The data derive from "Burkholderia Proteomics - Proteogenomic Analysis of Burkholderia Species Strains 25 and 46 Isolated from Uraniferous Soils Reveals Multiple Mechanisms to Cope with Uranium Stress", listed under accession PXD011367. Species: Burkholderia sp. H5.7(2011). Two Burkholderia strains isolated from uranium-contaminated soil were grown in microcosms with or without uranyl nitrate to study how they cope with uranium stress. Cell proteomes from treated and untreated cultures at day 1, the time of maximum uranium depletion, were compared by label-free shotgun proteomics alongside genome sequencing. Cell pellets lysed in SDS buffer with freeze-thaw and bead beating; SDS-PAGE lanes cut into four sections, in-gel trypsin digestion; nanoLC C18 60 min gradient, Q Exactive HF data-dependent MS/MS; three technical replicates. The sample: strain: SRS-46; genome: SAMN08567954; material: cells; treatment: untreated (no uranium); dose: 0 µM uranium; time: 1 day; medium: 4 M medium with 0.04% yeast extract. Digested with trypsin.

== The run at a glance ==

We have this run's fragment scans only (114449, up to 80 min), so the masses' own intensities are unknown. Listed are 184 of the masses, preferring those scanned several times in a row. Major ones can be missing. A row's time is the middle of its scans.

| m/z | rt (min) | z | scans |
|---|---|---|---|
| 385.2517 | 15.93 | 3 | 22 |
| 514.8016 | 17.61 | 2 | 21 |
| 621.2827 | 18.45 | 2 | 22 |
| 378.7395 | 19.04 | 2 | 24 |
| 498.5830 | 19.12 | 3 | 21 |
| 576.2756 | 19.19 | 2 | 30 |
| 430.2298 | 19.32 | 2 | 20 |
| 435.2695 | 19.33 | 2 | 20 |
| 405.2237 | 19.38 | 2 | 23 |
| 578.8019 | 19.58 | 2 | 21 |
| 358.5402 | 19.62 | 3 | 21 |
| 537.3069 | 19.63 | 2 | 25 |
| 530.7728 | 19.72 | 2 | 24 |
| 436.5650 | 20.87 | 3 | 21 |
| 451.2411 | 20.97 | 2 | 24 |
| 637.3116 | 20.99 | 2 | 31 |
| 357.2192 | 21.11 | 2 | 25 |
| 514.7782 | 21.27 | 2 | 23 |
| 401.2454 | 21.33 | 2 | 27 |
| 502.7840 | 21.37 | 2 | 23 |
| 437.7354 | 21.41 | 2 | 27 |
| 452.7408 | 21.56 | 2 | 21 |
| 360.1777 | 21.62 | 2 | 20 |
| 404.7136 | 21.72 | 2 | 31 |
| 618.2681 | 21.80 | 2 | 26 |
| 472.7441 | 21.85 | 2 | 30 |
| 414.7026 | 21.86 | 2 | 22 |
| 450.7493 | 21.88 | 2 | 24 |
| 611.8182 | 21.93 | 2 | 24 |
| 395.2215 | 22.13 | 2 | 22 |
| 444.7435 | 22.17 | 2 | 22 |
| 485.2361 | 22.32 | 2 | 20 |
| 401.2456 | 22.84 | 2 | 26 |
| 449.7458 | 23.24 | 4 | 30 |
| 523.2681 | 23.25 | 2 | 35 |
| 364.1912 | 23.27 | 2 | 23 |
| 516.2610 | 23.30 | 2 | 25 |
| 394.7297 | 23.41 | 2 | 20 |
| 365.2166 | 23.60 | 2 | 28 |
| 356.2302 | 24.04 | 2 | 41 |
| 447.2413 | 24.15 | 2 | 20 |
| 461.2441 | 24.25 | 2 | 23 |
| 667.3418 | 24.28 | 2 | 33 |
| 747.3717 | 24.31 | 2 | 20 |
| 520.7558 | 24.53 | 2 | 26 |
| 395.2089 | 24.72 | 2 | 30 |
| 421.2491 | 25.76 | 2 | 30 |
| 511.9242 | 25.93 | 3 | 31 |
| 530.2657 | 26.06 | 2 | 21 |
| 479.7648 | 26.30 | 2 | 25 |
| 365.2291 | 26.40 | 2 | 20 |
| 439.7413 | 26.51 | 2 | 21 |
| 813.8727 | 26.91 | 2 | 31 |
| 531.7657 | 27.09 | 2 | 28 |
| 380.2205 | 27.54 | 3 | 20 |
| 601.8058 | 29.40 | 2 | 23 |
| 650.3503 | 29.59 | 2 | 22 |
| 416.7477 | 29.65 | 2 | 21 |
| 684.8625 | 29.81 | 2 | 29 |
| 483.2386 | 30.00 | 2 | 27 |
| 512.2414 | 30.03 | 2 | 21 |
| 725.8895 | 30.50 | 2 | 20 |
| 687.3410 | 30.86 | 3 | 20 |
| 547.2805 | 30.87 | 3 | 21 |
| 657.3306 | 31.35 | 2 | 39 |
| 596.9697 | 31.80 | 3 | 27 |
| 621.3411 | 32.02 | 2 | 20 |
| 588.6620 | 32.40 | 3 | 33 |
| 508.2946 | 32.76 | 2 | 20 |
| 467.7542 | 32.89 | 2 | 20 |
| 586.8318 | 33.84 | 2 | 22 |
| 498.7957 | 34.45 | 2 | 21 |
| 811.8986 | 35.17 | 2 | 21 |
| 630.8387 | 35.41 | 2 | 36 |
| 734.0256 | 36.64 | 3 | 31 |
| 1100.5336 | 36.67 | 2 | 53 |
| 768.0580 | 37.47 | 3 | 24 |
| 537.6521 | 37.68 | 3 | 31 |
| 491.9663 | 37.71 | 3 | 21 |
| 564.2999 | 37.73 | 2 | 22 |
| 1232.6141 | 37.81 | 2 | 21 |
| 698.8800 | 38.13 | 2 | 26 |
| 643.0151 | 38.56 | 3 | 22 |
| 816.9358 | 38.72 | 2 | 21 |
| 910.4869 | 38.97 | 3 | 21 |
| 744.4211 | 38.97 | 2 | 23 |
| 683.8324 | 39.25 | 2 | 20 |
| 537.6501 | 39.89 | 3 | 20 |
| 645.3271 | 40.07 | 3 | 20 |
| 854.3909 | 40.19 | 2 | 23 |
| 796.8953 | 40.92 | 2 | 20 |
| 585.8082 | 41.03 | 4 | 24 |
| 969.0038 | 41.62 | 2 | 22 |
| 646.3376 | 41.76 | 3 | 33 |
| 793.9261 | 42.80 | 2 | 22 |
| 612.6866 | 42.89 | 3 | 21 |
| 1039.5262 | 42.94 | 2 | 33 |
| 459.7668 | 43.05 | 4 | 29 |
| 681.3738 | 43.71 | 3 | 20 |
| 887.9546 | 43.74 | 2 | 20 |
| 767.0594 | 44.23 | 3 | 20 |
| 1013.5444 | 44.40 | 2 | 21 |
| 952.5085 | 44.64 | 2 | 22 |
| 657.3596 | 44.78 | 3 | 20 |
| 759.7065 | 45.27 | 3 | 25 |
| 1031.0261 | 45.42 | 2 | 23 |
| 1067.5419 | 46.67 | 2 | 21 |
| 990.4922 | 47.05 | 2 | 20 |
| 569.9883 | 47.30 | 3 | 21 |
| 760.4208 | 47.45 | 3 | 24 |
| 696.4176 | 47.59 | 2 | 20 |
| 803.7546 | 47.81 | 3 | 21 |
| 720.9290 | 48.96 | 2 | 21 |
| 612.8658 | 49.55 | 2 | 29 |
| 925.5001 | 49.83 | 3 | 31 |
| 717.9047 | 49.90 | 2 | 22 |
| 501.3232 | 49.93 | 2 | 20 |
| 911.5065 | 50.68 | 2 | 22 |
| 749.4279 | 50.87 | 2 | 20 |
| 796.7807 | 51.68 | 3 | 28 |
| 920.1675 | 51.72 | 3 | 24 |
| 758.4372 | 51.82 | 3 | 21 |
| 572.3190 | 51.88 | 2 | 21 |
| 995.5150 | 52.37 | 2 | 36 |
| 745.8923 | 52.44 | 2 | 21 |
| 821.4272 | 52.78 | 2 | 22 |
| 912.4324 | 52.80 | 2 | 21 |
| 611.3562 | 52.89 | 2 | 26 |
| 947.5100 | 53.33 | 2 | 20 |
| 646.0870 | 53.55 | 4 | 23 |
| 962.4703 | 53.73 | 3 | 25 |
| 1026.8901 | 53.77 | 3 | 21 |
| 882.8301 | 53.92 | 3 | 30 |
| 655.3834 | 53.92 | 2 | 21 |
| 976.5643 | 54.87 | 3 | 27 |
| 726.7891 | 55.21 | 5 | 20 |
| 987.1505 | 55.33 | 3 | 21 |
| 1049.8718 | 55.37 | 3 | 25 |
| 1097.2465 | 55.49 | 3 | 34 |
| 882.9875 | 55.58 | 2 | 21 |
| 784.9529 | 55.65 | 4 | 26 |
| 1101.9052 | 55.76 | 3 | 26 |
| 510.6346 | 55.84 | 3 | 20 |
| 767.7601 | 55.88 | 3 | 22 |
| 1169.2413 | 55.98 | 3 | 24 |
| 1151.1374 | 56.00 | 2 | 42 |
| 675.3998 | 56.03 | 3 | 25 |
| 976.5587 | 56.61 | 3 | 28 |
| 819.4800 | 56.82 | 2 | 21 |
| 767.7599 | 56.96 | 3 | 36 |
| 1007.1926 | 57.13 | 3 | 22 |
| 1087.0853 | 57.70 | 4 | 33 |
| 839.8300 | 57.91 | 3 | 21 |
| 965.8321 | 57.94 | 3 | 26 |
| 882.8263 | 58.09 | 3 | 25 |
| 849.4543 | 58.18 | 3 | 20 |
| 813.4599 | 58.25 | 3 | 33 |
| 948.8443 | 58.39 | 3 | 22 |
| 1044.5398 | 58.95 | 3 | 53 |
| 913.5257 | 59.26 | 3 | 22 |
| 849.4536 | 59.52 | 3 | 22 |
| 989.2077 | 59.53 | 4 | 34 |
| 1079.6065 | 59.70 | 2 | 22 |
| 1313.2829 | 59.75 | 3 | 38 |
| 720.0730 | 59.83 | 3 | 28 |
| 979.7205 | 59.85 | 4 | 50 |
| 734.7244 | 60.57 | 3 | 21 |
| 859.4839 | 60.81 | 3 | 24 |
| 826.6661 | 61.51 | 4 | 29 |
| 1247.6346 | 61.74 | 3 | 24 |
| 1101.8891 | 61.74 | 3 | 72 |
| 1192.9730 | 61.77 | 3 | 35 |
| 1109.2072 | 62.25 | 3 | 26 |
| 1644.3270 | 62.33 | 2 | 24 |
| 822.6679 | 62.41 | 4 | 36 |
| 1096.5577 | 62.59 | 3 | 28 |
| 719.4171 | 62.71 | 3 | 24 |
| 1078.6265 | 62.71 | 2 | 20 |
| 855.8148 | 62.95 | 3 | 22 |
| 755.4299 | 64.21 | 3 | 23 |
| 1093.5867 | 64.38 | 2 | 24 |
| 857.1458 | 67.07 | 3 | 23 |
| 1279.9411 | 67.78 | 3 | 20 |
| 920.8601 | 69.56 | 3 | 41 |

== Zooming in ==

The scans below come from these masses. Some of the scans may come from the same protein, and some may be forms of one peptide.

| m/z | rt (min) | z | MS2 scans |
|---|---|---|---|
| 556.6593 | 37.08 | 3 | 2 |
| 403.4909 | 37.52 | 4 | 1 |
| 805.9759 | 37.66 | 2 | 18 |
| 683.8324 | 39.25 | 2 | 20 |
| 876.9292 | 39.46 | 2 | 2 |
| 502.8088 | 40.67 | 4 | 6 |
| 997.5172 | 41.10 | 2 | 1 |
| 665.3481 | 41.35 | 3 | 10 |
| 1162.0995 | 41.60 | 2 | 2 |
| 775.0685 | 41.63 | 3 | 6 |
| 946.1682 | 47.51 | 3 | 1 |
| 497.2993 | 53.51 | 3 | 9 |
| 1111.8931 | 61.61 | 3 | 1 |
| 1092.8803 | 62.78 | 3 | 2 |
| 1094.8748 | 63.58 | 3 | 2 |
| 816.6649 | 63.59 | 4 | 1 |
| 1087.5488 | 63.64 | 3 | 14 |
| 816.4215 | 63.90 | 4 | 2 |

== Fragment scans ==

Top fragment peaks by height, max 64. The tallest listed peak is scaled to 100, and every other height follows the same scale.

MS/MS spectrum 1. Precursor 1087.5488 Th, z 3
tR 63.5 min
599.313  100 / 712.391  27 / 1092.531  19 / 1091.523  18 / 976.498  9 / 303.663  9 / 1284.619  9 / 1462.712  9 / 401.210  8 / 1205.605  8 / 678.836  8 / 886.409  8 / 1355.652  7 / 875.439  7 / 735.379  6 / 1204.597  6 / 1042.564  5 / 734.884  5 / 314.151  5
Explained peaks: 401.210 y3+ +PER; 599.313 y5+ +PT; 712.391 y6+ +I; 976.498 y8+ +TY; 1091.523 y9+ +D; 1204.597 y10+ +L; 886.409 b9+; 1284.619 b13+; 1355.652 b14+ +A; 1092.531 y9+ isotope; 1205.605 y10+ isotope
Match: LALEGDTGELGEVAIMSLADALDTYIPTPER
Assignment confidence: 90%
Runners-up: none in contention
Source protein: Elongation factor Tu (tuf, P33167, Burkholderia cepacia)

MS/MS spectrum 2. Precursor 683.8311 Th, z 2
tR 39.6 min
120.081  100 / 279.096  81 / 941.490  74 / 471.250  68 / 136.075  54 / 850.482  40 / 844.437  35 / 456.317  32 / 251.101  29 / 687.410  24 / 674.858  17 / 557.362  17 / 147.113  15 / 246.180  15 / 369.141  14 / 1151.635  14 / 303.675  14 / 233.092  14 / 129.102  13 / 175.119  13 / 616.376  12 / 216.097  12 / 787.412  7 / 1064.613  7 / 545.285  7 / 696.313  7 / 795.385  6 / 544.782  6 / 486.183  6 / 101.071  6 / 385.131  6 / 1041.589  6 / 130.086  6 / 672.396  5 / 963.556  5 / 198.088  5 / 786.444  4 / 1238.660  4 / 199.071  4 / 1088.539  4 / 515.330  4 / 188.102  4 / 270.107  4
Explained peaks: 147.113 y1+ +K; 246.180 y2+ +V; 456.317 y4+ +PI; 557.362 y5+ +T; 672.396 y6+ +D; 787.412 y7+ +D; 844.437 y8+ +G; 941.490 y9+ +P; 471.250 y9++; 544.782 y10++ +F; 279.096 b2+ +YD; 129.102 y1-H2O+; 130.086 y1-NH3+; 251.101 a2+; 270.107 int(PGD); 385.131 int(PGDD); 486.183 int(PGDDT); 120.081 immonium F; 136.075 immonium Y; 545.285 y10++ isotope
Match: YDFPGDDTPIVK
Assignment confidence: 99%
Runners-up: none in contention
Source protein: Elongation factor Tu (tuf, P33167, Burkholderia cepacia)

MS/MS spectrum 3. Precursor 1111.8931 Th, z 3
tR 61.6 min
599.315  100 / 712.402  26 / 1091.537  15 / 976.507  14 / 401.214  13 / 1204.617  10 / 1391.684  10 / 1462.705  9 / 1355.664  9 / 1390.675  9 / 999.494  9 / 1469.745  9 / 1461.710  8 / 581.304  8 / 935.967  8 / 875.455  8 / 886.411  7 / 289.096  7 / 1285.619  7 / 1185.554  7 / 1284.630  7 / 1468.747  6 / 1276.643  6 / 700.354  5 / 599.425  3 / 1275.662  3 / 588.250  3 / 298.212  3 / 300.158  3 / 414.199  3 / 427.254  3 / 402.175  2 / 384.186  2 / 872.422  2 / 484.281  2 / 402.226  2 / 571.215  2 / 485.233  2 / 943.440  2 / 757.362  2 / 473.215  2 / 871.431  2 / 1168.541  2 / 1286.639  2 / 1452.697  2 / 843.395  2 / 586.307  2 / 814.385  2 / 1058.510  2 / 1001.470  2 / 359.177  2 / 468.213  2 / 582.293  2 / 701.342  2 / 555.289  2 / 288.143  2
Explained peaks: -
Match: not identified

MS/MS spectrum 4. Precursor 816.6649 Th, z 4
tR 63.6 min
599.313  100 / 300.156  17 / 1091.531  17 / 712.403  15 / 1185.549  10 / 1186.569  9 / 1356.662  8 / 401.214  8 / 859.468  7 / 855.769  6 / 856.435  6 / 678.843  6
Explained peaks: 401.214 y3+ +PER; 300.156 y5++ +PT; 712.403 y6+ +I; 1091.531 y9+ +DTY; 599.313 b6+; 1185.549 b12+
Match: LALEGDTGELGEVAIMSLADALDTYIPTPER as its M+3 isotope
Assignment confidence: 60%
Runners-up: none in contention
Source protein: Elongation factor Tu (tuf, P33167, Burkholderia cepacia), if the peptide is right

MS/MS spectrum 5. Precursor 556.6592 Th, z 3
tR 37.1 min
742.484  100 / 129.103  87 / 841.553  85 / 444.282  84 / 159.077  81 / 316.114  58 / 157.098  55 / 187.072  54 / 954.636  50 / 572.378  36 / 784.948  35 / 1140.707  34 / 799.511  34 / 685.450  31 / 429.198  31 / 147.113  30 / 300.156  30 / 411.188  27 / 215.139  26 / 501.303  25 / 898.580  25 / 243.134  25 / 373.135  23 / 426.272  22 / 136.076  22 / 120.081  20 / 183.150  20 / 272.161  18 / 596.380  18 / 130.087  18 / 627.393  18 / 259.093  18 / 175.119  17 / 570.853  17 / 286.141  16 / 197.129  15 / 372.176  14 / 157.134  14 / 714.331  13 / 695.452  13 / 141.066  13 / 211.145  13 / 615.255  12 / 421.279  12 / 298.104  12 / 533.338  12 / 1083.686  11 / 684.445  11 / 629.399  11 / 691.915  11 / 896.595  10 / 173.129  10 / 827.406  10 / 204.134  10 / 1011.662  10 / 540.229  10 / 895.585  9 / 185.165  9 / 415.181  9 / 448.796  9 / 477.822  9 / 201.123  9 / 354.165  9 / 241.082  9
Explained peaks: 147.113 y1+ +K; 444.282 y4+ +PTV; 572.378 y5+ +K; 742.484 y7+ +GI; 841.553 y8+ +V; 421.279 y8++; 954.636 y9+ +I; 477.822 y9++; 1140.707 y10+ +E(+57.02); 570.853 y10++; 627.393 y11++ +I; 691.915 y12++ +E; 784.948 y14++ +GE; 157.098 b2+ +VG; 286.141 b3+ +E; 415.181 b4+ +E; 714.331 b6+ +IE(+57.02); 827.406 b7+ +I; 130.087 y1-NH3+; 426.272 y4-H2O+; 129.103 a2+; 159.077 int(GE-CO); 173.129 int(TV-CO); 187.072 int(GE); 201.123 int(TV); 215.139 int(EI-CO); 241.082 int(EE-H2O); 243.134 int(EI); 259.093 int(EE); 272.161 int(IE(+57.02)-CO); 298.104 int(GEE-H2O); 300.156 int(IE(+57.02)); 316.114 int(GEE); 354.165 int(EEI-H2O); 372.176 int(EEI); 411.188 int(EIE(+57.02)-H2O); 429.198 int(EIE(+57.02))
Match: VGEEIE(+57.02)IVGIKPTVK
Assignment confidence: 90%
Runners-up: none in contention
Source protein: Elongation factor Tu (tuf, P33167, Burkholderia cepacia)

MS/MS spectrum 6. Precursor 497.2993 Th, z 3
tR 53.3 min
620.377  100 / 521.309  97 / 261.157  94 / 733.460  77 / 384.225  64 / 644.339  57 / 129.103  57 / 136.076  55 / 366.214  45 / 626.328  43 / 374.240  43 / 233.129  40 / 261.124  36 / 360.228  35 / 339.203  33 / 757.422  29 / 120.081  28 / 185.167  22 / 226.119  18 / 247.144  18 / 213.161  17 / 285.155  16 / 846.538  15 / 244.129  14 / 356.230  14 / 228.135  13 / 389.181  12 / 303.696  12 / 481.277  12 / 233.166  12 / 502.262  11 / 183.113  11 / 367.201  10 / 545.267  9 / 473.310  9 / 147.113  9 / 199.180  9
Explained peaks: 147.113 y1+ +K; 261.157 y2+ +N; 374.240 y3+ +L; 521.309 y4+ +F; 620.377 y5+ +V; 733.460 y6+ +I; 846.538 y7+ +I; 228.135 b2+ +QV; 285.155 b3+ +G; 384.225 b4+ +V; 481.277 b5+ +P; 644.339 b6+ +Y; 757.422 b7+ +I; 129.103 y1-H2O+; 244.129 y2-NH3+; 356.230 y3-H2O+; 366.214 b4-H2O+; 367.201 b4-NH3+; 626.328 b6-H2O+; 185.167 int(IV-CO); 213.161 int(IV); 233.129 int(PY-CO); 247.144 int(VF); 261.124 int(PY); 360.228 int(IVF); 473.310 int(IIVF); 120.081 immonium F; 136.076 immonium Y
Match: QVGVPYIIVFLNK
Assignment confidence: 99%
Runners-up: none in contention
Source protein: Elongation factor Tu (tuf, P33167, Burkholderia cepacia)

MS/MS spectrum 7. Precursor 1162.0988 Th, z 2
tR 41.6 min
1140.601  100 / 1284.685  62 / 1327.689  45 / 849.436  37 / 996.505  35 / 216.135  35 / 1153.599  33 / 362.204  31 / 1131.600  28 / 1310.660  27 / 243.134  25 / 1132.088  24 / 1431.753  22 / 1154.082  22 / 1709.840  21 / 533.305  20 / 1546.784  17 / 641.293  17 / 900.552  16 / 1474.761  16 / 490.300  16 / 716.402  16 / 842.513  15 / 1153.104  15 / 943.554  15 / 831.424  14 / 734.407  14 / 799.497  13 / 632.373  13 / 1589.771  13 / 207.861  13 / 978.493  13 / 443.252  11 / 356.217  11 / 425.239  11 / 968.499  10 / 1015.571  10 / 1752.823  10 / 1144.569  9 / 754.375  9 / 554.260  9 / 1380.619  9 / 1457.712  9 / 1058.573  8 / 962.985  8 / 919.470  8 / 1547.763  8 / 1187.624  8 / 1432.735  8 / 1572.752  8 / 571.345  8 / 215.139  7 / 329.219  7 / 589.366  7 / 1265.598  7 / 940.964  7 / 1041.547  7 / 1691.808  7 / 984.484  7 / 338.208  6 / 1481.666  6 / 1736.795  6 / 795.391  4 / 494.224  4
Explained peaks: 362.204 y4+; 533.305 y5+ +K(+43.01); 632.373 y6+ +V; 842.513 y8+ +PI; 943.554 y9+ +T; 1058.573 y10+ +D; 1327.689 y13+ +PGD; 1474.761 y14+ +F; 1589.771 y15+ +D; 795.391 y15++; 1752.823 y16+ +Y; 940.964 y17++ +K; 984.484 y18++ +S; 243.134 b2+ +EL; 356.217 b3+ +L; 443.252 b4+ +S; 571.345 b5+ +K; 734.407 b6+ +Y; 849.436 b7+ +D; 996.505 b8+ +F; 1265.598 b11+ +PGD; 1380.619 b12+ +D; 1481.666 b13+ +T; 1691.808 b15+ +PI; 1041.547 y10-NH3+; 1310.660 y13-NH3+; 1457.712 y14-NH3+; 1572.752 y15-NH3+; 338.208 b3-H2O+; 425.239 b4-H2O+; 716.402 b6-H2O+; 831.424 b7-H2O+; 978.493 b8-H2O+; 215.139 a2+; 1153.104 precursor-H2O++; 1153.599 precursor-NH3++; 216.135 int(SK); 329.219 int(LSK); 494.224 int(SKYD); 554.260 int(KYDF)
Match: ELLSKYDFPGDDTPIVK(+43.01)GSAK
Assignment confidence: 90%
Runners-up: none in contention
Source protein: Elongation factor Tu (tuf, P33167, Burkholderia cepacia)

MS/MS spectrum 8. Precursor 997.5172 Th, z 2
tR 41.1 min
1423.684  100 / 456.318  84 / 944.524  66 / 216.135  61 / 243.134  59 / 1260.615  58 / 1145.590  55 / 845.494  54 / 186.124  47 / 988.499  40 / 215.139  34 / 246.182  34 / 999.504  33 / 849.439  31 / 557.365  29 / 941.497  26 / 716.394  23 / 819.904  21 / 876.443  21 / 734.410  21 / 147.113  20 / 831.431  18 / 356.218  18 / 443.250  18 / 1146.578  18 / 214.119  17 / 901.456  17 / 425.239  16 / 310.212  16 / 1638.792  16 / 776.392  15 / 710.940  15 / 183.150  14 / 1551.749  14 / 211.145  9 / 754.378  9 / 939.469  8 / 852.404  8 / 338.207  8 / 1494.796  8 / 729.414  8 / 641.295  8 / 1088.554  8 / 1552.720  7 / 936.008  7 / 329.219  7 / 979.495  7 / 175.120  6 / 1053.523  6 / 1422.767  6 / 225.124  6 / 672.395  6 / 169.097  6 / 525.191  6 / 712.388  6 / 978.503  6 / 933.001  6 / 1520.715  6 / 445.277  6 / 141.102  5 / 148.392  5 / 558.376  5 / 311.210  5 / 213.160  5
Explained peaks: 147.113 y1+ +K; 246.182 y2+ +V; 456.318 y4+ +PI; 557.365 y5+ +T; 729.414 y6+ +D(+57.02); 901.456 y8+ +GD; 1145.590 y10+ +FP; 1260.615 y11+ +D; 1423.684 y12+ +Y; 1551.749 y13+ +K; 776.392 y13++; 1638.792 y14+ +S; 819.904 y14++; 876.443 y15++ +L; 933.001 y16++ +L; 243.134 b2+ +EL; 356.218 b3+ +L; 443.250 b4+ +S; 734.410 b6+ +KY; 849.439 b7+ +D; 712.388 y6-NH3+; 225.124 b2-H2O+; 338.207 b3-H2O+; 425.239 b4-H2O+; 716.394 b6-H2O+; 831.431 b7-H2O+; 978.503 b8-H2O+; 215.139 a2+; 988.499 precursor-H2O++; 183.150 int(PI-CO); 211.145 int(PI); 213.160 int(IV); 216.135 int(SK); 310.212 int(PIV); 311.210 int(LSK-H2O); 329.219 int(LSK)
Match: ELLSKYDFPGDD(+57.02)TPIVK
Assignment confidence: 45%
Runners-up: ELLSKYDFPGD(+57.02)DTPIVK (confidence 20%)
The peaks do not settle the modification site.
Source protein: Elongation factor Tu (tuf, P33167, Burkholderia cepacia), if the peptide is right

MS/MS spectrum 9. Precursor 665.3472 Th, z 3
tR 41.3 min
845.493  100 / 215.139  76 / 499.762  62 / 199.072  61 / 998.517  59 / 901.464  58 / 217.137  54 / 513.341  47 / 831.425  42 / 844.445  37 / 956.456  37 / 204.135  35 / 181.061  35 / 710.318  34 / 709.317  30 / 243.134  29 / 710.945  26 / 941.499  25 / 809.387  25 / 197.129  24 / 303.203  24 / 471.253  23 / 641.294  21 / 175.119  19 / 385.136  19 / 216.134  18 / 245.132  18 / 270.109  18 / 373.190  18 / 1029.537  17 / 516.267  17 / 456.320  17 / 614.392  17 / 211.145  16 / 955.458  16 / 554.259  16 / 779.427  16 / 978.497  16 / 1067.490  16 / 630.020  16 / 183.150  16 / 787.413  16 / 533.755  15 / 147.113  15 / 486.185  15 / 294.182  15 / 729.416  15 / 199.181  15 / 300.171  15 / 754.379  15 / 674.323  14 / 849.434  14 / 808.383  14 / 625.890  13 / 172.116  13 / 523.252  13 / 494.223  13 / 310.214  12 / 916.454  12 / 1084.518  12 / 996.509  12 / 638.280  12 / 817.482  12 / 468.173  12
Explained peaks: -
Match: no reliable match

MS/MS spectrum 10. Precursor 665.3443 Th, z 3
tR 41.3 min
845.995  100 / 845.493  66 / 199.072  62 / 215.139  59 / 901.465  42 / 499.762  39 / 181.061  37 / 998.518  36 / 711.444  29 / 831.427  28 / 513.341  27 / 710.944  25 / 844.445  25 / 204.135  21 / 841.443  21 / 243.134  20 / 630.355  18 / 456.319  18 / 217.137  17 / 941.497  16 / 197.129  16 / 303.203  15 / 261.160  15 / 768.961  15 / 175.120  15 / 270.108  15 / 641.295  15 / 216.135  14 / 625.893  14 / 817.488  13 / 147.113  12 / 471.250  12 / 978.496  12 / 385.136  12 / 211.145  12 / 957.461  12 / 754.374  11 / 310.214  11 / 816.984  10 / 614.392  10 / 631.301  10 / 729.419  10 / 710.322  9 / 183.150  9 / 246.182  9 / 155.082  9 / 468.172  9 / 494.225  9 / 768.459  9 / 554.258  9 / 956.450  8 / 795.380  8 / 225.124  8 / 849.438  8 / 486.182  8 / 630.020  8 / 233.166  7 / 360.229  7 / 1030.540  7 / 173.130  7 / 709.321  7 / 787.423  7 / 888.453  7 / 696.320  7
Explained peaks: 204.135 y1+ +K(+57.02); 303.203 y2+ +V; 513.341 y4+ +PI; 614.392 y5+ +T; 729.419 y6+ +D; 844.445 y7+ +D; 901.465 y8+ +G; 998.518 y9+ +P; 499.762 y9++; 243.134 b2+ +EL; 849.438 b7+; 225.124 b2-H2O+; 831.427 b7-H2O+; 978.496 b8-H2O+; 215.139 a2+; 270.108 int(PGD); 310.214 int(PIV); 385.136 int(PGDD); 486.182 int(PGDDT); 494.225 int(SKYD)
Match: ELLSKYDFPGDDTPIVK(+57.02)
Assignment confidence: 35%
Runners-up: ELLSKYDFPGDD(+57.02)TPIVK (confidence 15%)
The peaks do not settle the modification site.
Source protein: Elongation factor Tu (tuf, P33167, Burkholderia cepacia), if the peptide is right

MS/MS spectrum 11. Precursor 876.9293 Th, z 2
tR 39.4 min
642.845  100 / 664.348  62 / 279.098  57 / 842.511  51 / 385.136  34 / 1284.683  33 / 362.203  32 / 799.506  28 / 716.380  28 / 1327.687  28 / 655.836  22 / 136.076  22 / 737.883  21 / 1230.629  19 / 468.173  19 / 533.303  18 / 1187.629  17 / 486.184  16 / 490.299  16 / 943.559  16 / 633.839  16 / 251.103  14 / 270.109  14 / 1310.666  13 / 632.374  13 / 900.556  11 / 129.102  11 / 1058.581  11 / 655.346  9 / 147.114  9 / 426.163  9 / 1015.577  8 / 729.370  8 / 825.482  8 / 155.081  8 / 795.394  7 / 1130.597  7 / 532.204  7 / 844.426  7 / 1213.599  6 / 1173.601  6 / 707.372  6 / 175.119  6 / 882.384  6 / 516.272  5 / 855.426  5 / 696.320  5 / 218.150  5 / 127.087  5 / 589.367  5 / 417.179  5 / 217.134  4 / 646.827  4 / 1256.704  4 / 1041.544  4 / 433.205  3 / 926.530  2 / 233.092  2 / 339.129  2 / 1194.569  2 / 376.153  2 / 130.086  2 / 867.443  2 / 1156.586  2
Against scan 7, this peptide measures about 570.34 Da lighter. Shared peaks include scan 7's y4+, y5+, y6+, y8+, y9+, y10+, y13+ and y15++. Moved by the same mass: that scan's b7+ to 279.098 (b2+ here), b8+ to 426.163 (b3+ here).
Explained peaks: 147.114 y1+ +K; 218.150 y2+ +A; 362.203 y4+ +GS; 533.303 y5+ +K(+43.01); 632.374 y6+ +V; 842.511 y8+ +PI; 943.559 y9+ +T; 1058.581 y10+ +D; 1173.601 y11+ +D; 1230.629 y12+ +G; 1327.687 y13+ +P; 664.348 y13++; 737.883 y14++ +F; 795.394 y15++ +D; 279.098 b2+ +YD; 426.163 b3+ +F; 696.320 b12++; 129.102 y1-H2O+; 130.086 y1-NH3+; 516.272 y5-NH3+; 825.482 y8-NH3+; 926.530 y9-NH3+; 1156.586 y11-NH3+; 1213.599 y12-NH3+; 1310.666 y13-NH3+; 655.346 y13-H2O++; 655.836 y13-NH3++; 729.370 y14-NH3++; 251.103 a2+; 127.087 int(PG-CO); 155.081 int(PG); 270.109 int(PGD); 385.136 int(PGDD); 417.179 int(DFPG); 486.184 int(PGDDT); 136.076 immonium Y
Match: YDFPGDDTPIVK(+43.01)GSAK
Assignment confidence: 80%
Runners-up: none in contention
Source protein: Elongation factor Tu (tuf, P33167, Burkholderia cepacia), if the peptide is right

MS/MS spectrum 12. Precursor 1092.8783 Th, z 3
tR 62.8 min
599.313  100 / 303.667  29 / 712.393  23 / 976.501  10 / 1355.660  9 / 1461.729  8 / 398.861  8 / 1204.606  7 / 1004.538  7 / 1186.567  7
Relative to scan 1, the neutral mass is about 15.99 Da heavier. Shared peaks include that scan's b14+, y6+, y8+ and y10+.
Explained peaks: 712.393 y6+; 976.501 y8+ +TY; 1204.606 y10+ +LD; 1461.729 y13+ +ADA; 599.313 b6+; 1355.660 b14+
Match: LALEGDTGELGEVAIM(+15.99)SLADALDTYIPTPER
Assignment confidence: 60%
Runners-up: none in contention
Source protein: Elongation factor Tu (tuf, P33167, Burkholderia cepacia), if the peptide is right

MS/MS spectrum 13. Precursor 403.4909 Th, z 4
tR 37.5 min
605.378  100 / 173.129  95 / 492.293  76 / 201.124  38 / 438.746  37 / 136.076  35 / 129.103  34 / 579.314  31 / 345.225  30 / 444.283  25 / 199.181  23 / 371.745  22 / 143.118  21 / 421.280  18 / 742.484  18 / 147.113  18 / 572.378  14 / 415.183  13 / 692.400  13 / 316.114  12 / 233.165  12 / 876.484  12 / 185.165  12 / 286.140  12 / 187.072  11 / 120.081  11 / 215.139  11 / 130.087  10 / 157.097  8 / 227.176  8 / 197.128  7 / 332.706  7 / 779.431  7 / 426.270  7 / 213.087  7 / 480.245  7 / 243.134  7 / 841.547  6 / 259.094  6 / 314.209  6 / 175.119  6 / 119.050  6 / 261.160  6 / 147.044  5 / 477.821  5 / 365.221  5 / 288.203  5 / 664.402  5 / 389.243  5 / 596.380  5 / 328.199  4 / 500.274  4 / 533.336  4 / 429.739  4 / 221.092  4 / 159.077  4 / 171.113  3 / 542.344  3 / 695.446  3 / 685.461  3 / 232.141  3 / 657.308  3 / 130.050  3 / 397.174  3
Relative to scan 5, the neutral mass is about 57.02 Da lighter. Recurring here: scan 5's b4+, y1+, y4+, y5+, y7+, y8+, y8++ and y9++. Shifted by that mass, divided by the ion's charge: scan 5's b6+ to 657.308, y10++ to 542.344.
Explained peaks: 147.113 y1+ +K; 444.283 y4+ +PTV; 572.378 y5+ +K; 685.461 y6+ +I; 742.484 y7+ +G; 371.745 y7++; 841.547 y8+ +V; 421.280 y8++; 477.821 y9++ +I; 542.344 y10++ +E; 157.097 b2+ +VG; 286.140 b3+ +E; 415.183 b4+ +E; 657.308 b6+ +IE; 130.087 y1-NH3+; 426.270 y4-H2O+; 533.336 y10-H2O++; 397.174 b4-H2O+; 129.103 a2+; 316.114 int(GEE)
Match: VGEEIEIVGIKPTVK
Assignment confidence: 99%
Runners-up: none in contention
Source protein: Elongation factor Tu (tuf, P33167, Burkholderia cepacia)

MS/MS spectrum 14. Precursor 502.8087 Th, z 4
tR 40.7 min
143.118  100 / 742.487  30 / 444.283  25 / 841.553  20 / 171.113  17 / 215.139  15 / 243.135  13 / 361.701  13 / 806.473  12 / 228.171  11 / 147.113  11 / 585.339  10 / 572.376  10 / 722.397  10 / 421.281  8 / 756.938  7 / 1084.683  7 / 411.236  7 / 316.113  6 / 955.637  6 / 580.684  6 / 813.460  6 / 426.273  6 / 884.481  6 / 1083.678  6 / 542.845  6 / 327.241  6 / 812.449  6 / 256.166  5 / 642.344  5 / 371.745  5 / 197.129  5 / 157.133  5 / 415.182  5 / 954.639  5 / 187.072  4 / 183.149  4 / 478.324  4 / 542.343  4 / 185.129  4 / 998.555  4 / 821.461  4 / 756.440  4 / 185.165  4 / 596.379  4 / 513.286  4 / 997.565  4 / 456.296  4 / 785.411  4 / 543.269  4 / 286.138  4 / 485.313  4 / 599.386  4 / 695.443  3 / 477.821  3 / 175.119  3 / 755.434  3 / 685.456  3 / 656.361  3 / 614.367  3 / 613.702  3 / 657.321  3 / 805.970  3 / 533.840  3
Against scan 5, the neutral mass is about 340.25 Da heavier. The peaks in common include that scan's y1+, y4+, y5+, y7+, y8+, y8++, y9+ and y9++.
Explained peaks: 147.113 y1+ +K; 444.283 y4+ +PTV; 572.376 y5+ +K; 685.456 y6+ +I; 742.487 y7+ +G; 371.745 y7++; 841.553 y8+ +V; 421.281 y8++; 954.639 y9+ +I; 477.821 y9++; 1083.678 y10+ +E; 542.343 y10++; 756.440 y14++; 805.970 y15++ +V; 171.113 b2+ +GI; 812.449 b8+; 228.171 y2-H2O+; 426.273 y4-H2O+; 143.118 a2+; 187.072 int(GE); 215.139 int(EI-CO); 243.135 int(EI); 286.138 int(VGE); 316.113 int(GEE); 327.241 int(VKV); 415.182 int(VGEE); 542.845 y10++ isotope; 756.938 y14++ isotope; 1084.683 y10+ isotope
Match: GIVKVGEEIEIVGIKPTVK
Assignment confidence: 99%
Runners-up: none in contention
Source protein: Elongation factor Tu (tuf, P33167, Burkholderia cepacia)

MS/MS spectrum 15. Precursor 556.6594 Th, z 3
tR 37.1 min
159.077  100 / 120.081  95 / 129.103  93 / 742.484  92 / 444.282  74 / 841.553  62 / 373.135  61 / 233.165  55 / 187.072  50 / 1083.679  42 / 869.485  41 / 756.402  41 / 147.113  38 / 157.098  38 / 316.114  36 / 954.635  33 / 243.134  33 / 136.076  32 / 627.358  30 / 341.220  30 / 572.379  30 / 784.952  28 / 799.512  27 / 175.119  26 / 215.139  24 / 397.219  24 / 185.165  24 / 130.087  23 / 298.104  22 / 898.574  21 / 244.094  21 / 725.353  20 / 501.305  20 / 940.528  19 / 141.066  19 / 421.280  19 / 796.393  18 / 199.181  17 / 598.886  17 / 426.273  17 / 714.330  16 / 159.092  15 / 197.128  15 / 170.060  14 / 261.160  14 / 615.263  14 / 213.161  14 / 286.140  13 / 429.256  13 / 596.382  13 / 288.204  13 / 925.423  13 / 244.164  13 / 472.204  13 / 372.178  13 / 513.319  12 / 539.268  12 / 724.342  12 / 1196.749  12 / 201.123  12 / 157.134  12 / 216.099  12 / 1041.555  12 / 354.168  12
Same precursor as scan 5 and at about the same time. A modification may sit on another residue here, which would move the fragments between the two sites. The peaks in common include that scan's y1+, y4+, y5+, y7+, y8+, y8++, y9+ and y14++.
Explained peaks: 147.113 y1+ +K; 444.282 y4+ +PTV; 572.379 y5+ +K; 742.484 y7+ +GI; 841.553 y8+ +V; 421.280 y8++; 954.635 y9+ +I; 1083.679 y10+ +E; 598.886 y11++ +I; 784.952 y14++ +GEE(+57.02); 157.098 b2+ +VG; 286.140 b3+ +E; 472.204 b4+ +E(+57.02); 714.330 b6+ +IE; 130.087 y1-NH3+; 426.273 y4-H2O+; 129.103 a2+; 373.135 int(GEE(+57.02))
Match: VGEE(+57.02)IEIVGIKPTVK
Assignment confidence: 80%
Runners-up: VGE(+57.02)EIEIVGIKPTVK (confidence 10%)
The peaks do not settle the modification site.
Source protein: Elongation factor Tu (tuf, P33167, Burkholderia cepacia)

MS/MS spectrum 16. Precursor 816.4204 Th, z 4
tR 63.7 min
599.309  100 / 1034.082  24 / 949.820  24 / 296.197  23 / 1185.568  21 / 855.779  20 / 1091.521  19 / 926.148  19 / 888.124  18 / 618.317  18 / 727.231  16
Explained peaks: 1091.521 y9+; 599.309 b6+; 1185.568 b12+
Match: LALEGDTGELGEVAIMSLADALDTYIPTPER as its M+2 isotope
Assignment confidence: 60%
Runners-up: none in contention
Source protein: Elongation factor Tu (tuf, P33167, Burkholderia cepacia), if the peptide is right

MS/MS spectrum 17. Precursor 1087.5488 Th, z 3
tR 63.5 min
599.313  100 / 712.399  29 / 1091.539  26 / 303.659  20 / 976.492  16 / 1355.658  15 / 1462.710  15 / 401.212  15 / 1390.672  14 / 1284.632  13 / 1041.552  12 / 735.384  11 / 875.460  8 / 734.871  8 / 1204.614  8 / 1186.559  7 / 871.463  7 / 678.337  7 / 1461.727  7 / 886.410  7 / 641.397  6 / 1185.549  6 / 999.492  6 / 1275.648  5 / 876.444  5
The same precursor as scan 1 and at about the same time. The peaks in common include that scan's b13+, b14+, y3+, y5+, y6+, y8+, y9+ and y10+.
Explained peaks: 401.212 y3+ +PER; 599.313 y5+ +PT; 712.399 y6+ +I; 875.460 y7+ +Y; 976.492 y8+ +T; 1091.539 y9+ +D; 1204.614 y10+ +L; 1275.648 y11+ +A; 1390.672 y12+ +D; 1461.727 y13+ +A; 886.410 b9+; 999.492 b10+ +L; 1185.549 b12+ +GE; 1284.632 b13+ +V; 1355.658 b14+ +A; 1186.559 b12+ isotope
Match: LALEGDTGELGEVAIMSLADALDTYIPTPER
Assignment confidence: 99%
Runners-up: none in contention
Source protein: Elongation factor Tu (tuf, P33167, Burkholderia cepacia)

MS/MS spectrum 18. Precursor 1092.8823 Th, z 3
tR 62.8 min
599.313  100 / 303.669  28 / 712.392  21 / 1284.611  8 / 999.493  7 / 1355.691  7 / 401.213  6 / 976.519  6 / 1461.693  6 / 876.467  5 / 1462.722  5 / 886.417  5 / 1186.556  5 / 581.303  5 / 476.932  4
Against scan 1, this peptide measures about 16.00 Da heavier. The peaks in common include scan 1's b9+, b13+, y3+, y6+ and y8+.
Explained peaks: 401.213 y3+ +PER; 712.392 y6+ +IPT; 976.519 y8+ +TY; 599.313 b6+; 886.417 b9+ +TGE; 999.493 b10+ +L; 1284.611 b13+ +GEV; 1355.691 b14+ +A; 581.303 b6-H2O+
Match: LALEGDTGELGEVAIM(+15.99)SLADALDTYIPTPER
Assignment confidence: 90%
Runners-up: none in contention
Source protein: Elongation factor Tu (tuf, P33167, Burkholderia cepacia)

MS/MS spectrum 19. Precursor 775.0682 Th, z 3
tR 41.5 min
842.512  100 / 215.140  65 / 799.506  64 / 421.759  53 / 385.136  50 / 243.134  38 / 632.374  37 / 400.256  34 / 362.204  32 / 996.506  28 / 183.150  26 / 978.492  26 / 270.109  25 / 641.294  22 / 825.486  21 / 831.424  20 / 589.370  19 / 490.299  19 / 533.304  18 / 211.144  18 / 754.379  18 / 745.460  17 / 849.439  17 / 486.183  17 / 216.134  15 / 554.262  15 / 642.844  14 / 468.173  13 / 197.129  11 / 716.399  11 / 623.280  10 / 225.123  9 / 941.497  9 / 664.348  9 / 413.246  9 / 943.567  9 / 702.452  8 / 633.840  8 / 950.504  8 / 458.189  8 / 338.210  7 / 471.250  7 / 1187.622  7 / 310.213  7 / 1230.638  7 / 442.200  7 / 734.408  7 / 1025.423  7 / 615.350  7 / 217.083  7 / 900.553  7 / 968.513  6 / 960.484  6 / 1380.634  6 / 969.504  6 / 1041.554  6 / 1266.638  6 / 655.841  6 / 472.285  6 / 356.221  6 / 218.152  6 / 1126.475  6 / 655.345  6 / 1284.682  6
Same neutral mass as scan 7, in a different charge state and at about the same time. Shared peaks include scan 7's b7+, b8+, b12+, y4+, y5+, y6+, y8+ and y9+.
Explained peaks: 218.152 y2+ +AK; 362.204 y4+ +GS; 533.304 y5+ +K(+43.01); 632.374 y6+ +V; 745.460 y7+ +I; 842.512 y8+ +P; 421.759 y8++; 943.567 y9+ +T; 472.285 y9++; 1230.638 y12+ +GDD; 664.348 y13++ +P; 243.134 b2+ +EL; 356.221 b3+ +L; 734.408 b6+ +SKY; 849.439 b7+ +D; 996.506 b8+ +F; 1380.634 b12+; 615.350 y6-NH3+; 825.486 y8-NH3+; 413.246 y8-NH3++; 1041.554 y10-NH3+; 655.345 y13-H2O++; 655.841 y13-NH3++; 225.123 b2-H2O+; 338.210 b3-H2O+; 716.399 b6-H2O+; 831.424 b7-H2O+; 978.492 b8-H2O+; 215.140 a2+; 968.513 a8+; 183.150 int(PI-CO); 211.144 int(PI); 216.134 int(SK); 217.083 int(DT); 270.109 int(PGD); 310.213 int(PIV); 385.136 int(PGDD); 486.183 int(PGDDT); 554.262 int(KYDF)
Match: ELLSKYDFPGDDTPIVK(+43.01)GSAK
Assignment confidence: 90%
Runners-up: none in contention
Source protein: Elongation factor Tu (tuf, P33167, Burkholderia cepacia)

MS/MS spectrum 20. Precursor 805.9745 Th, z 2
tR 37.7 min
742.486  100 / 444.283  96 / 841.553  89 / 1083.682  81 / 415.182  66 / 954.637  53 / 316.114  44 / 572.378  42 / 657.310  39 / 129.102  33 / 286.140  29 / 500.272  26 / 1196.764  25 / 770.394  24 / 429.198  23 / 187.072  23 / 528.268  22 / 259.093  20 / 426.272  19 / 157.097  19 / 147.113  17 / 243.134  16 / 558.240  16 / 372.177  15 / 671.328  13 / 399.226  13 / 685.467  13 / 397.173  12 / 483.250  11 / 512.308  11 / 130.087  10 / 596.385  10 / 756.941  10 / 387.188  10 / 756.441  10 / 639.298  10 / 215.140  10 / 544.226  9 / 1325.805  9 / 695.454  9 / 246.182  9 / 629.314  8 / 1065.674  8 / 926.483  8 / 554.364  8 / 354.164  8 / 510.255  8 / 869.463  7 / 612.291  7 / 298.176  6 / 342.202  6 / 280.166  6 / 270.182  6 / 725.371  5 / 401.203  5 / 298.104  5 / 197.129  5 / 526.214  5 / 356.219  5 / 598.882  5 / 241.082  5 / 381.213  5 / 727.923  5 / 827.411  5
The same neutral mass as scan 13, in a different charge state and at about the same time. Recurring here: scan 13's b4+, b6+, y1+, y4+, y5+, y6+, y7+ and y8+.
Explained peaks: 147.113 y1+ +K; 246.182 y2+ +V; 444.283 y4+ +PT; 572.378 y5+ +K; 685.467 y6+ +I; 742.486 y7+ +G; 841.553 y8+ +V; 954.637 y9+ +I; 1083.682 y10+ +E; 1196.764 y11+ +I; 598.882 y11++; 1325.805 y12+ +E; 727.923 y13++ +E; 756.441 y14++ +G; 157.097 b2+ +VG; 286.140 b3+ +E; 415.182 b4+ +E; 528.268 b5+ +I; 657.310 b6+ +E; 770.394 b7+ +I; 869.463 b8+ +V; 926.483 b9+ +G; 130.087 y1-NH3+; 426.272 y4-H2O+; 554.364 y5-H2O+; 1065.674 y10-H2O+; 397.173 b4-H2O+; 510.255 b5-H2O+; 639.298 b6-H2O+; 129.102 a2+; 387.188 a4+; 500.272 a5+; 629.314 a6+; 187.072 int(GE); 215.140 int(EI-CO); 241.082 int(EE-H2O); 243.134 int(EI); 259.093 int(EE); 270.182 int(IVG); 280.166 int(PTV-H2O); 298.104 int(GEE-H2O); 298.176 int(PTV); 316.114 int(GEE); 342.202 int(EIV); 354.164 int(EEI-H2O); 356.219 int(IEI); 372.177 int(EEI); 399.226 int(EIVG); 429.198 int(GEEI); 756.941 y14++ isotope
Match: VGEEIEIVGIKPTVK
Assignment confidence: 99%
Runners-up: none in contention
Source protein: Elongation factor Tu (tuf, P33167, Burkholderia cepacia)

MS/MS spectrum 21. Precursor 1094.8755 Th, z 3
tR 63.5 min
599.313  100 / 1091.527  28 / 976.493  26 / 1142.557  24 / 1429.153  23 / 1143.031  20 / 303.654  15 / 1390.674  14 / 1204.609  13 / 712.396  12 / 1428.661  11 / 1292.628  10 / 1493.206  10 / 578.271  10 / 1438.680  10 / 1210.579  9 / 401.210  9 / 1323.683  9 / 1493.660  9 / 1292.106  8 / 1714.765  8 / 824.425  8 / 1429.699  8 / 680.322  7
Explained peaks: 401.210 y3+ +PER; 712.396 y6+ +IPT; 976.493 y8+ +TY; 1091.527 y9+ +D; 1204.609 y10+ +L; 1390.674 y12+ +DA; 1142.557 y21++; 1292.106 y24++ +GEL; 1428.661 y27++ +GDT; 1493.206 y28++ +E; 599.313 b6+; 1429.153 y27++ isotope
Match: LALEGDTGELGEVAIMSLADALDTYIPTPER and a sodium ion in place of a proton (+21.982 Da), position not fixed by the fragments
Assignment confidence: 40%
Runners-up: none in contention
Source protein: Elongation factor Tu (tuf, P33167, Burkholderia cepacia), if the peptide is right

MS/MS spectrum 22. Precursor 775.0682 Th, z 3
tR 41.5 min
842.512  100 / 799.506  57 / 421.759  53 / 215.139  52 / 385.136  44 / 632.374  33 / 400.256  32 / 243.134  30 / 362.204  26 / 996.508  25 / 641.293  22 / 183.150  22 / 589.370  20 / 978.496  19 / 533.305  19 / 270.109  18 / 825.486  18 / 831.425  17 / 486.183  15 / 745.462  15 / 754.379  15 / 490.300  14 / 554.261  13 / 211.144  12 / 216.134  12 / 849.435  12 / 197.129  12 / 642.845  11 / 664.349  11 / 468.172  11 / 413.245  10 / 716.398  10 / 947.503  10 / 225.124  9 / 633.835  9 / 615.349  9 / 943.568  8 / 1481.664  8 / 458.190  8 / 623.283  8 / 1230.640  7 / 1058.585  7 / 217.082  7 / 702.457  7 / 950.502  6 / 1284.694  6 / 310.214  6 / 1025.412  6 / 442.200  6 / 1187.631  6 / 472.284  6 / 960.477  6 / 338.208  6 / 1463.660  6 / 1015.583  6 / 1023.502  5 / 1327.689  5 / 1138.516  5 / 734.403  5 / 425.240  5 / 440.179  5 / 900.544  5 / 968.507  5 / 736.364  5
The same precursor as scan 19 and at about the same time. Shared peaks include that scan's y6+, y7+, y8+, y8++, y9+, y9++, y12+ and y13++.
Explained peaks: 362.204 y4+; 533.305 y5+ +K(+43.01); 632.374 y6+ +V; 745.462 y7+ +I; 842.512 y8+ +P; 421.759 y8++; 943.568 y9+ +T; 472.284 y9++; 1058.585 y10+ +D; 1230.640 y12+ +GD; 1327.689 y13+ +P; 664.349 y13++; 243.134 b2+ +EL; 734.403 b6+; 849.435 b7+ +D; 996.508 b8+ +F; 615.349 y6-NH3+; 825.486 y8-NH3+; 413.245 y8-NH3++; 225.124 b2-H2O+; 338.208 b3-H2O+; 425.240 b4-H2O+; 716.398 b6-H2O+; 831.425 b7-H2O+; 978.496 b8-H2O+; 1463.660 b13-H2O+; 215.139 a2+; 968.507 a8+; 183.150 int(PI-CO); 211.144 int(PI); 216.134 int(SK); 217.082 int(DT); 270.109 int(PGD); 310.214 int(PIV); 385.136 int(PGDD); 486.183 int(PGDDT); 554.261 int(KYDF)
Match: ELLSKYDFPGDDTPIVK(+43.01)GSAK
Assignment confidence: 90%
Runners-up: none in contention
Source protein: Elongation factor Tu (tuf, P33167, Burkholderia cepacia)

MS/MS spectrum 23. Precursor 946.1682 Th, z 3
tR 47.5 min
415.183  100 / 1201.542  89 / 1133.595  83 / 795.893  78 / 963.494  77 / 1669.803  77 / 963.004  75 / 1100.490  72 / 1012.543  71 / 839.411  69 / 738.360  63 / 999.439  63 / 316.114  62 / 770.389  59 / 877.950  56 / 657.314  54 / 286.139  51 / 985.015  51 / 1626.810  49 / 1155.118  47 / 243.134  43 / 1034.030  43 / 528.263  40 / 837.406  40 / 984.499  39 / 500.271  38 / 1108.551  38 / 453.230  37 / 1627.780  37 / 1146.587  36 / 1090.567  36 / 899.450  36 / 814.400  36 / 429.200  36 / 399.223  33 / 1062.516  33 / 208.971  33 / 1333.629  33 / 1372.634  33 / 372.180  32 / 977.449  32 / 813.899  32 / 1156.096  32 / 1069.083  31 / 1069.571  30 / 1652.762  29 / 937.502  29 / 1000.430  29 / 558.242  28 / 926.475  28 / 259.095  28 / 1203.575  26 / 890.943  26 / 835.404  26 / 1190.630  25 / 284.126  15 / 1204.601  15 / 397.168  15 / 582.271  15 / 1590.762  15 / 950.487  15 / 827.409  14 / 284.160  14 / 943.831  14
Compared with scan 5, this peptide measures about 1168.53 Da heavier. The peaks in common include that scan's b3+ and b4+. Moved by the same mass, divided by the ion's charge: scan 5's y10++ to 1155.118 (y20++ here).
Explained peaks: 453.230 y3+ +MFR; 582.271 y4+ +E; 738.360 y6+ +GV; 839.411 y7+ +T; 999.439 y8+ +C(+57.02); 1100.490 y9+ +T; 1201.542 y10+ +T; 1372.634 y11+ +K(+43.01); 1669.803 y14+ +PTV; 835.404 y14++; 899.450 y15++ +K; 984.499 y17++ +GI; 1034.030 y18++ +V; 1090.567 y19++ +I; 1155.118 y20++ +E; 286.139 b3+ +VGE; 415.183 b4+ +E; 528.263 b5+ +I; 657.314 b6+ +E; 770.389 b7+ +I; 926.475 b9+ +VG; 1652.762 y14-NH3+; 890.943 y15-NH3++; 1146.587 y20-NH3++; 397.168 b4-H2O+; 1069.571 b20-H2O++; 500.271 a5+; 243.134 int(EI); 259.095 int(EE); 316.114 int(GEE); 399.223 int(EIVG); 429.200 int(GEEI)
Match: VGEEIEIVGIKPTVK(+43.01)TTC(+57.02)TGVEMFR
Assignment confidence: 85%
Runners-up: none in contention
Source protein: Elongation factor Tu (tuf, P33167, Burkholderia cepacia)

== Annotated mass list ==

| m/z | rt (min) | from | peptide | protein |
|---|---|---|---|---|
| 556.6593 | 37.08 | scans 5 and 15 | VGEEIE(+57.02)IVGIKPTVK | tuf |
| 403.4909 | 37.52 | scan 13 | VGEEIEIVGIKPTVK | tuf |
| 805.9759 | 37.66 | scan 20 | VGEEIEIVGIKPTVK | tuf |
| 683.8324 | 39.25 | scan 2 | YDFPGDDTPIVK | tuf |
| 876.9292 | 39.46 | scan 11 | YDFPGDDTPIVK(+43.01)GSAK (uncertain) | tuf, if the peptide is right |
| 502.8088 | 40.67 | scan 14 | GIVKVGEEIEIVGIKPTVK | tuf |
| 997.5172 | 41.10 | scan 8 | ELLSKYDFPGDD(+57.02)TPIVK (only a guess) | tuf, if the peptide is right |
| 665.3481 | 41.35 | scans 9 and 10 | ELLSKYDFPGDDTPIVK(+57.02) (only a guess) | tuf, if the peptide is right |
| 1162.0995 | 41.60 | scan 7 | ELLSKYDFPGDDTPIVK(+43.01)GSAK | tuf |
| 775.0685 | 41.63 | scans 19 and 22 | ELLSKYDFPGDDTPIVK(+43.01)GSAK | tuf |
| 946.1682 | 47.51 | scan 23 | VGEEIEIVGIKPTVK(+43.01)TTC(+57.02)TGVEMFR | tuf |
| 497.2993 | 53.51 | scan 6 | QVGVPYIIVFLNK | tuf |
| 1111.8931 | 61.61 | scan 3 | unlabelled | - |
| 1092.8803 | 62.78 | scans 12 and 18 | LALEGDTGELGEVAIM(+15.99)SLADALDTYIPTPER | tuf |
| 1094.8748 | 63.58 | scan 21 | LALEGDTGELGEVAIMSLADALDTYIPTPER plus a sodium ion in place of a proton (+21.982 Da), site not determined (only a guess) | tuf, if the peptide is right |
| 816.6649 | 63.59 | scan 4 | LALEGDTGELGEVAIMSLADALDTYIPTPER as its M+3 isotope (uncertain) | tuf, if the peptide is right |
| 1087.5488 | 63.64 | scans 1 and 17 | LALEGDTGELGEVAIMSLADALDTYIPTPER | tuf |
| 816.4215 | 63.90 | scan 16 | LALEGDTGELGEVAIMSLADALDTYIPTPER as its M+2 isotope (uncertain) | tuf, if the peptide is right |

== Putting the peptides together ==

- Scans 1, 2, 5, 6, 7, 13, 14, 15, 17, 18, 19, 20, 22 and 23: 7 peptides of Elongation factor Tu (tuf, P33167, Burkholderia cepacia). These scans cover residues 125-137, 156-207 and 237-265 of its 396 residues. Scans 4, 8, 10, 11, 12, 16 and 21 may belong here too.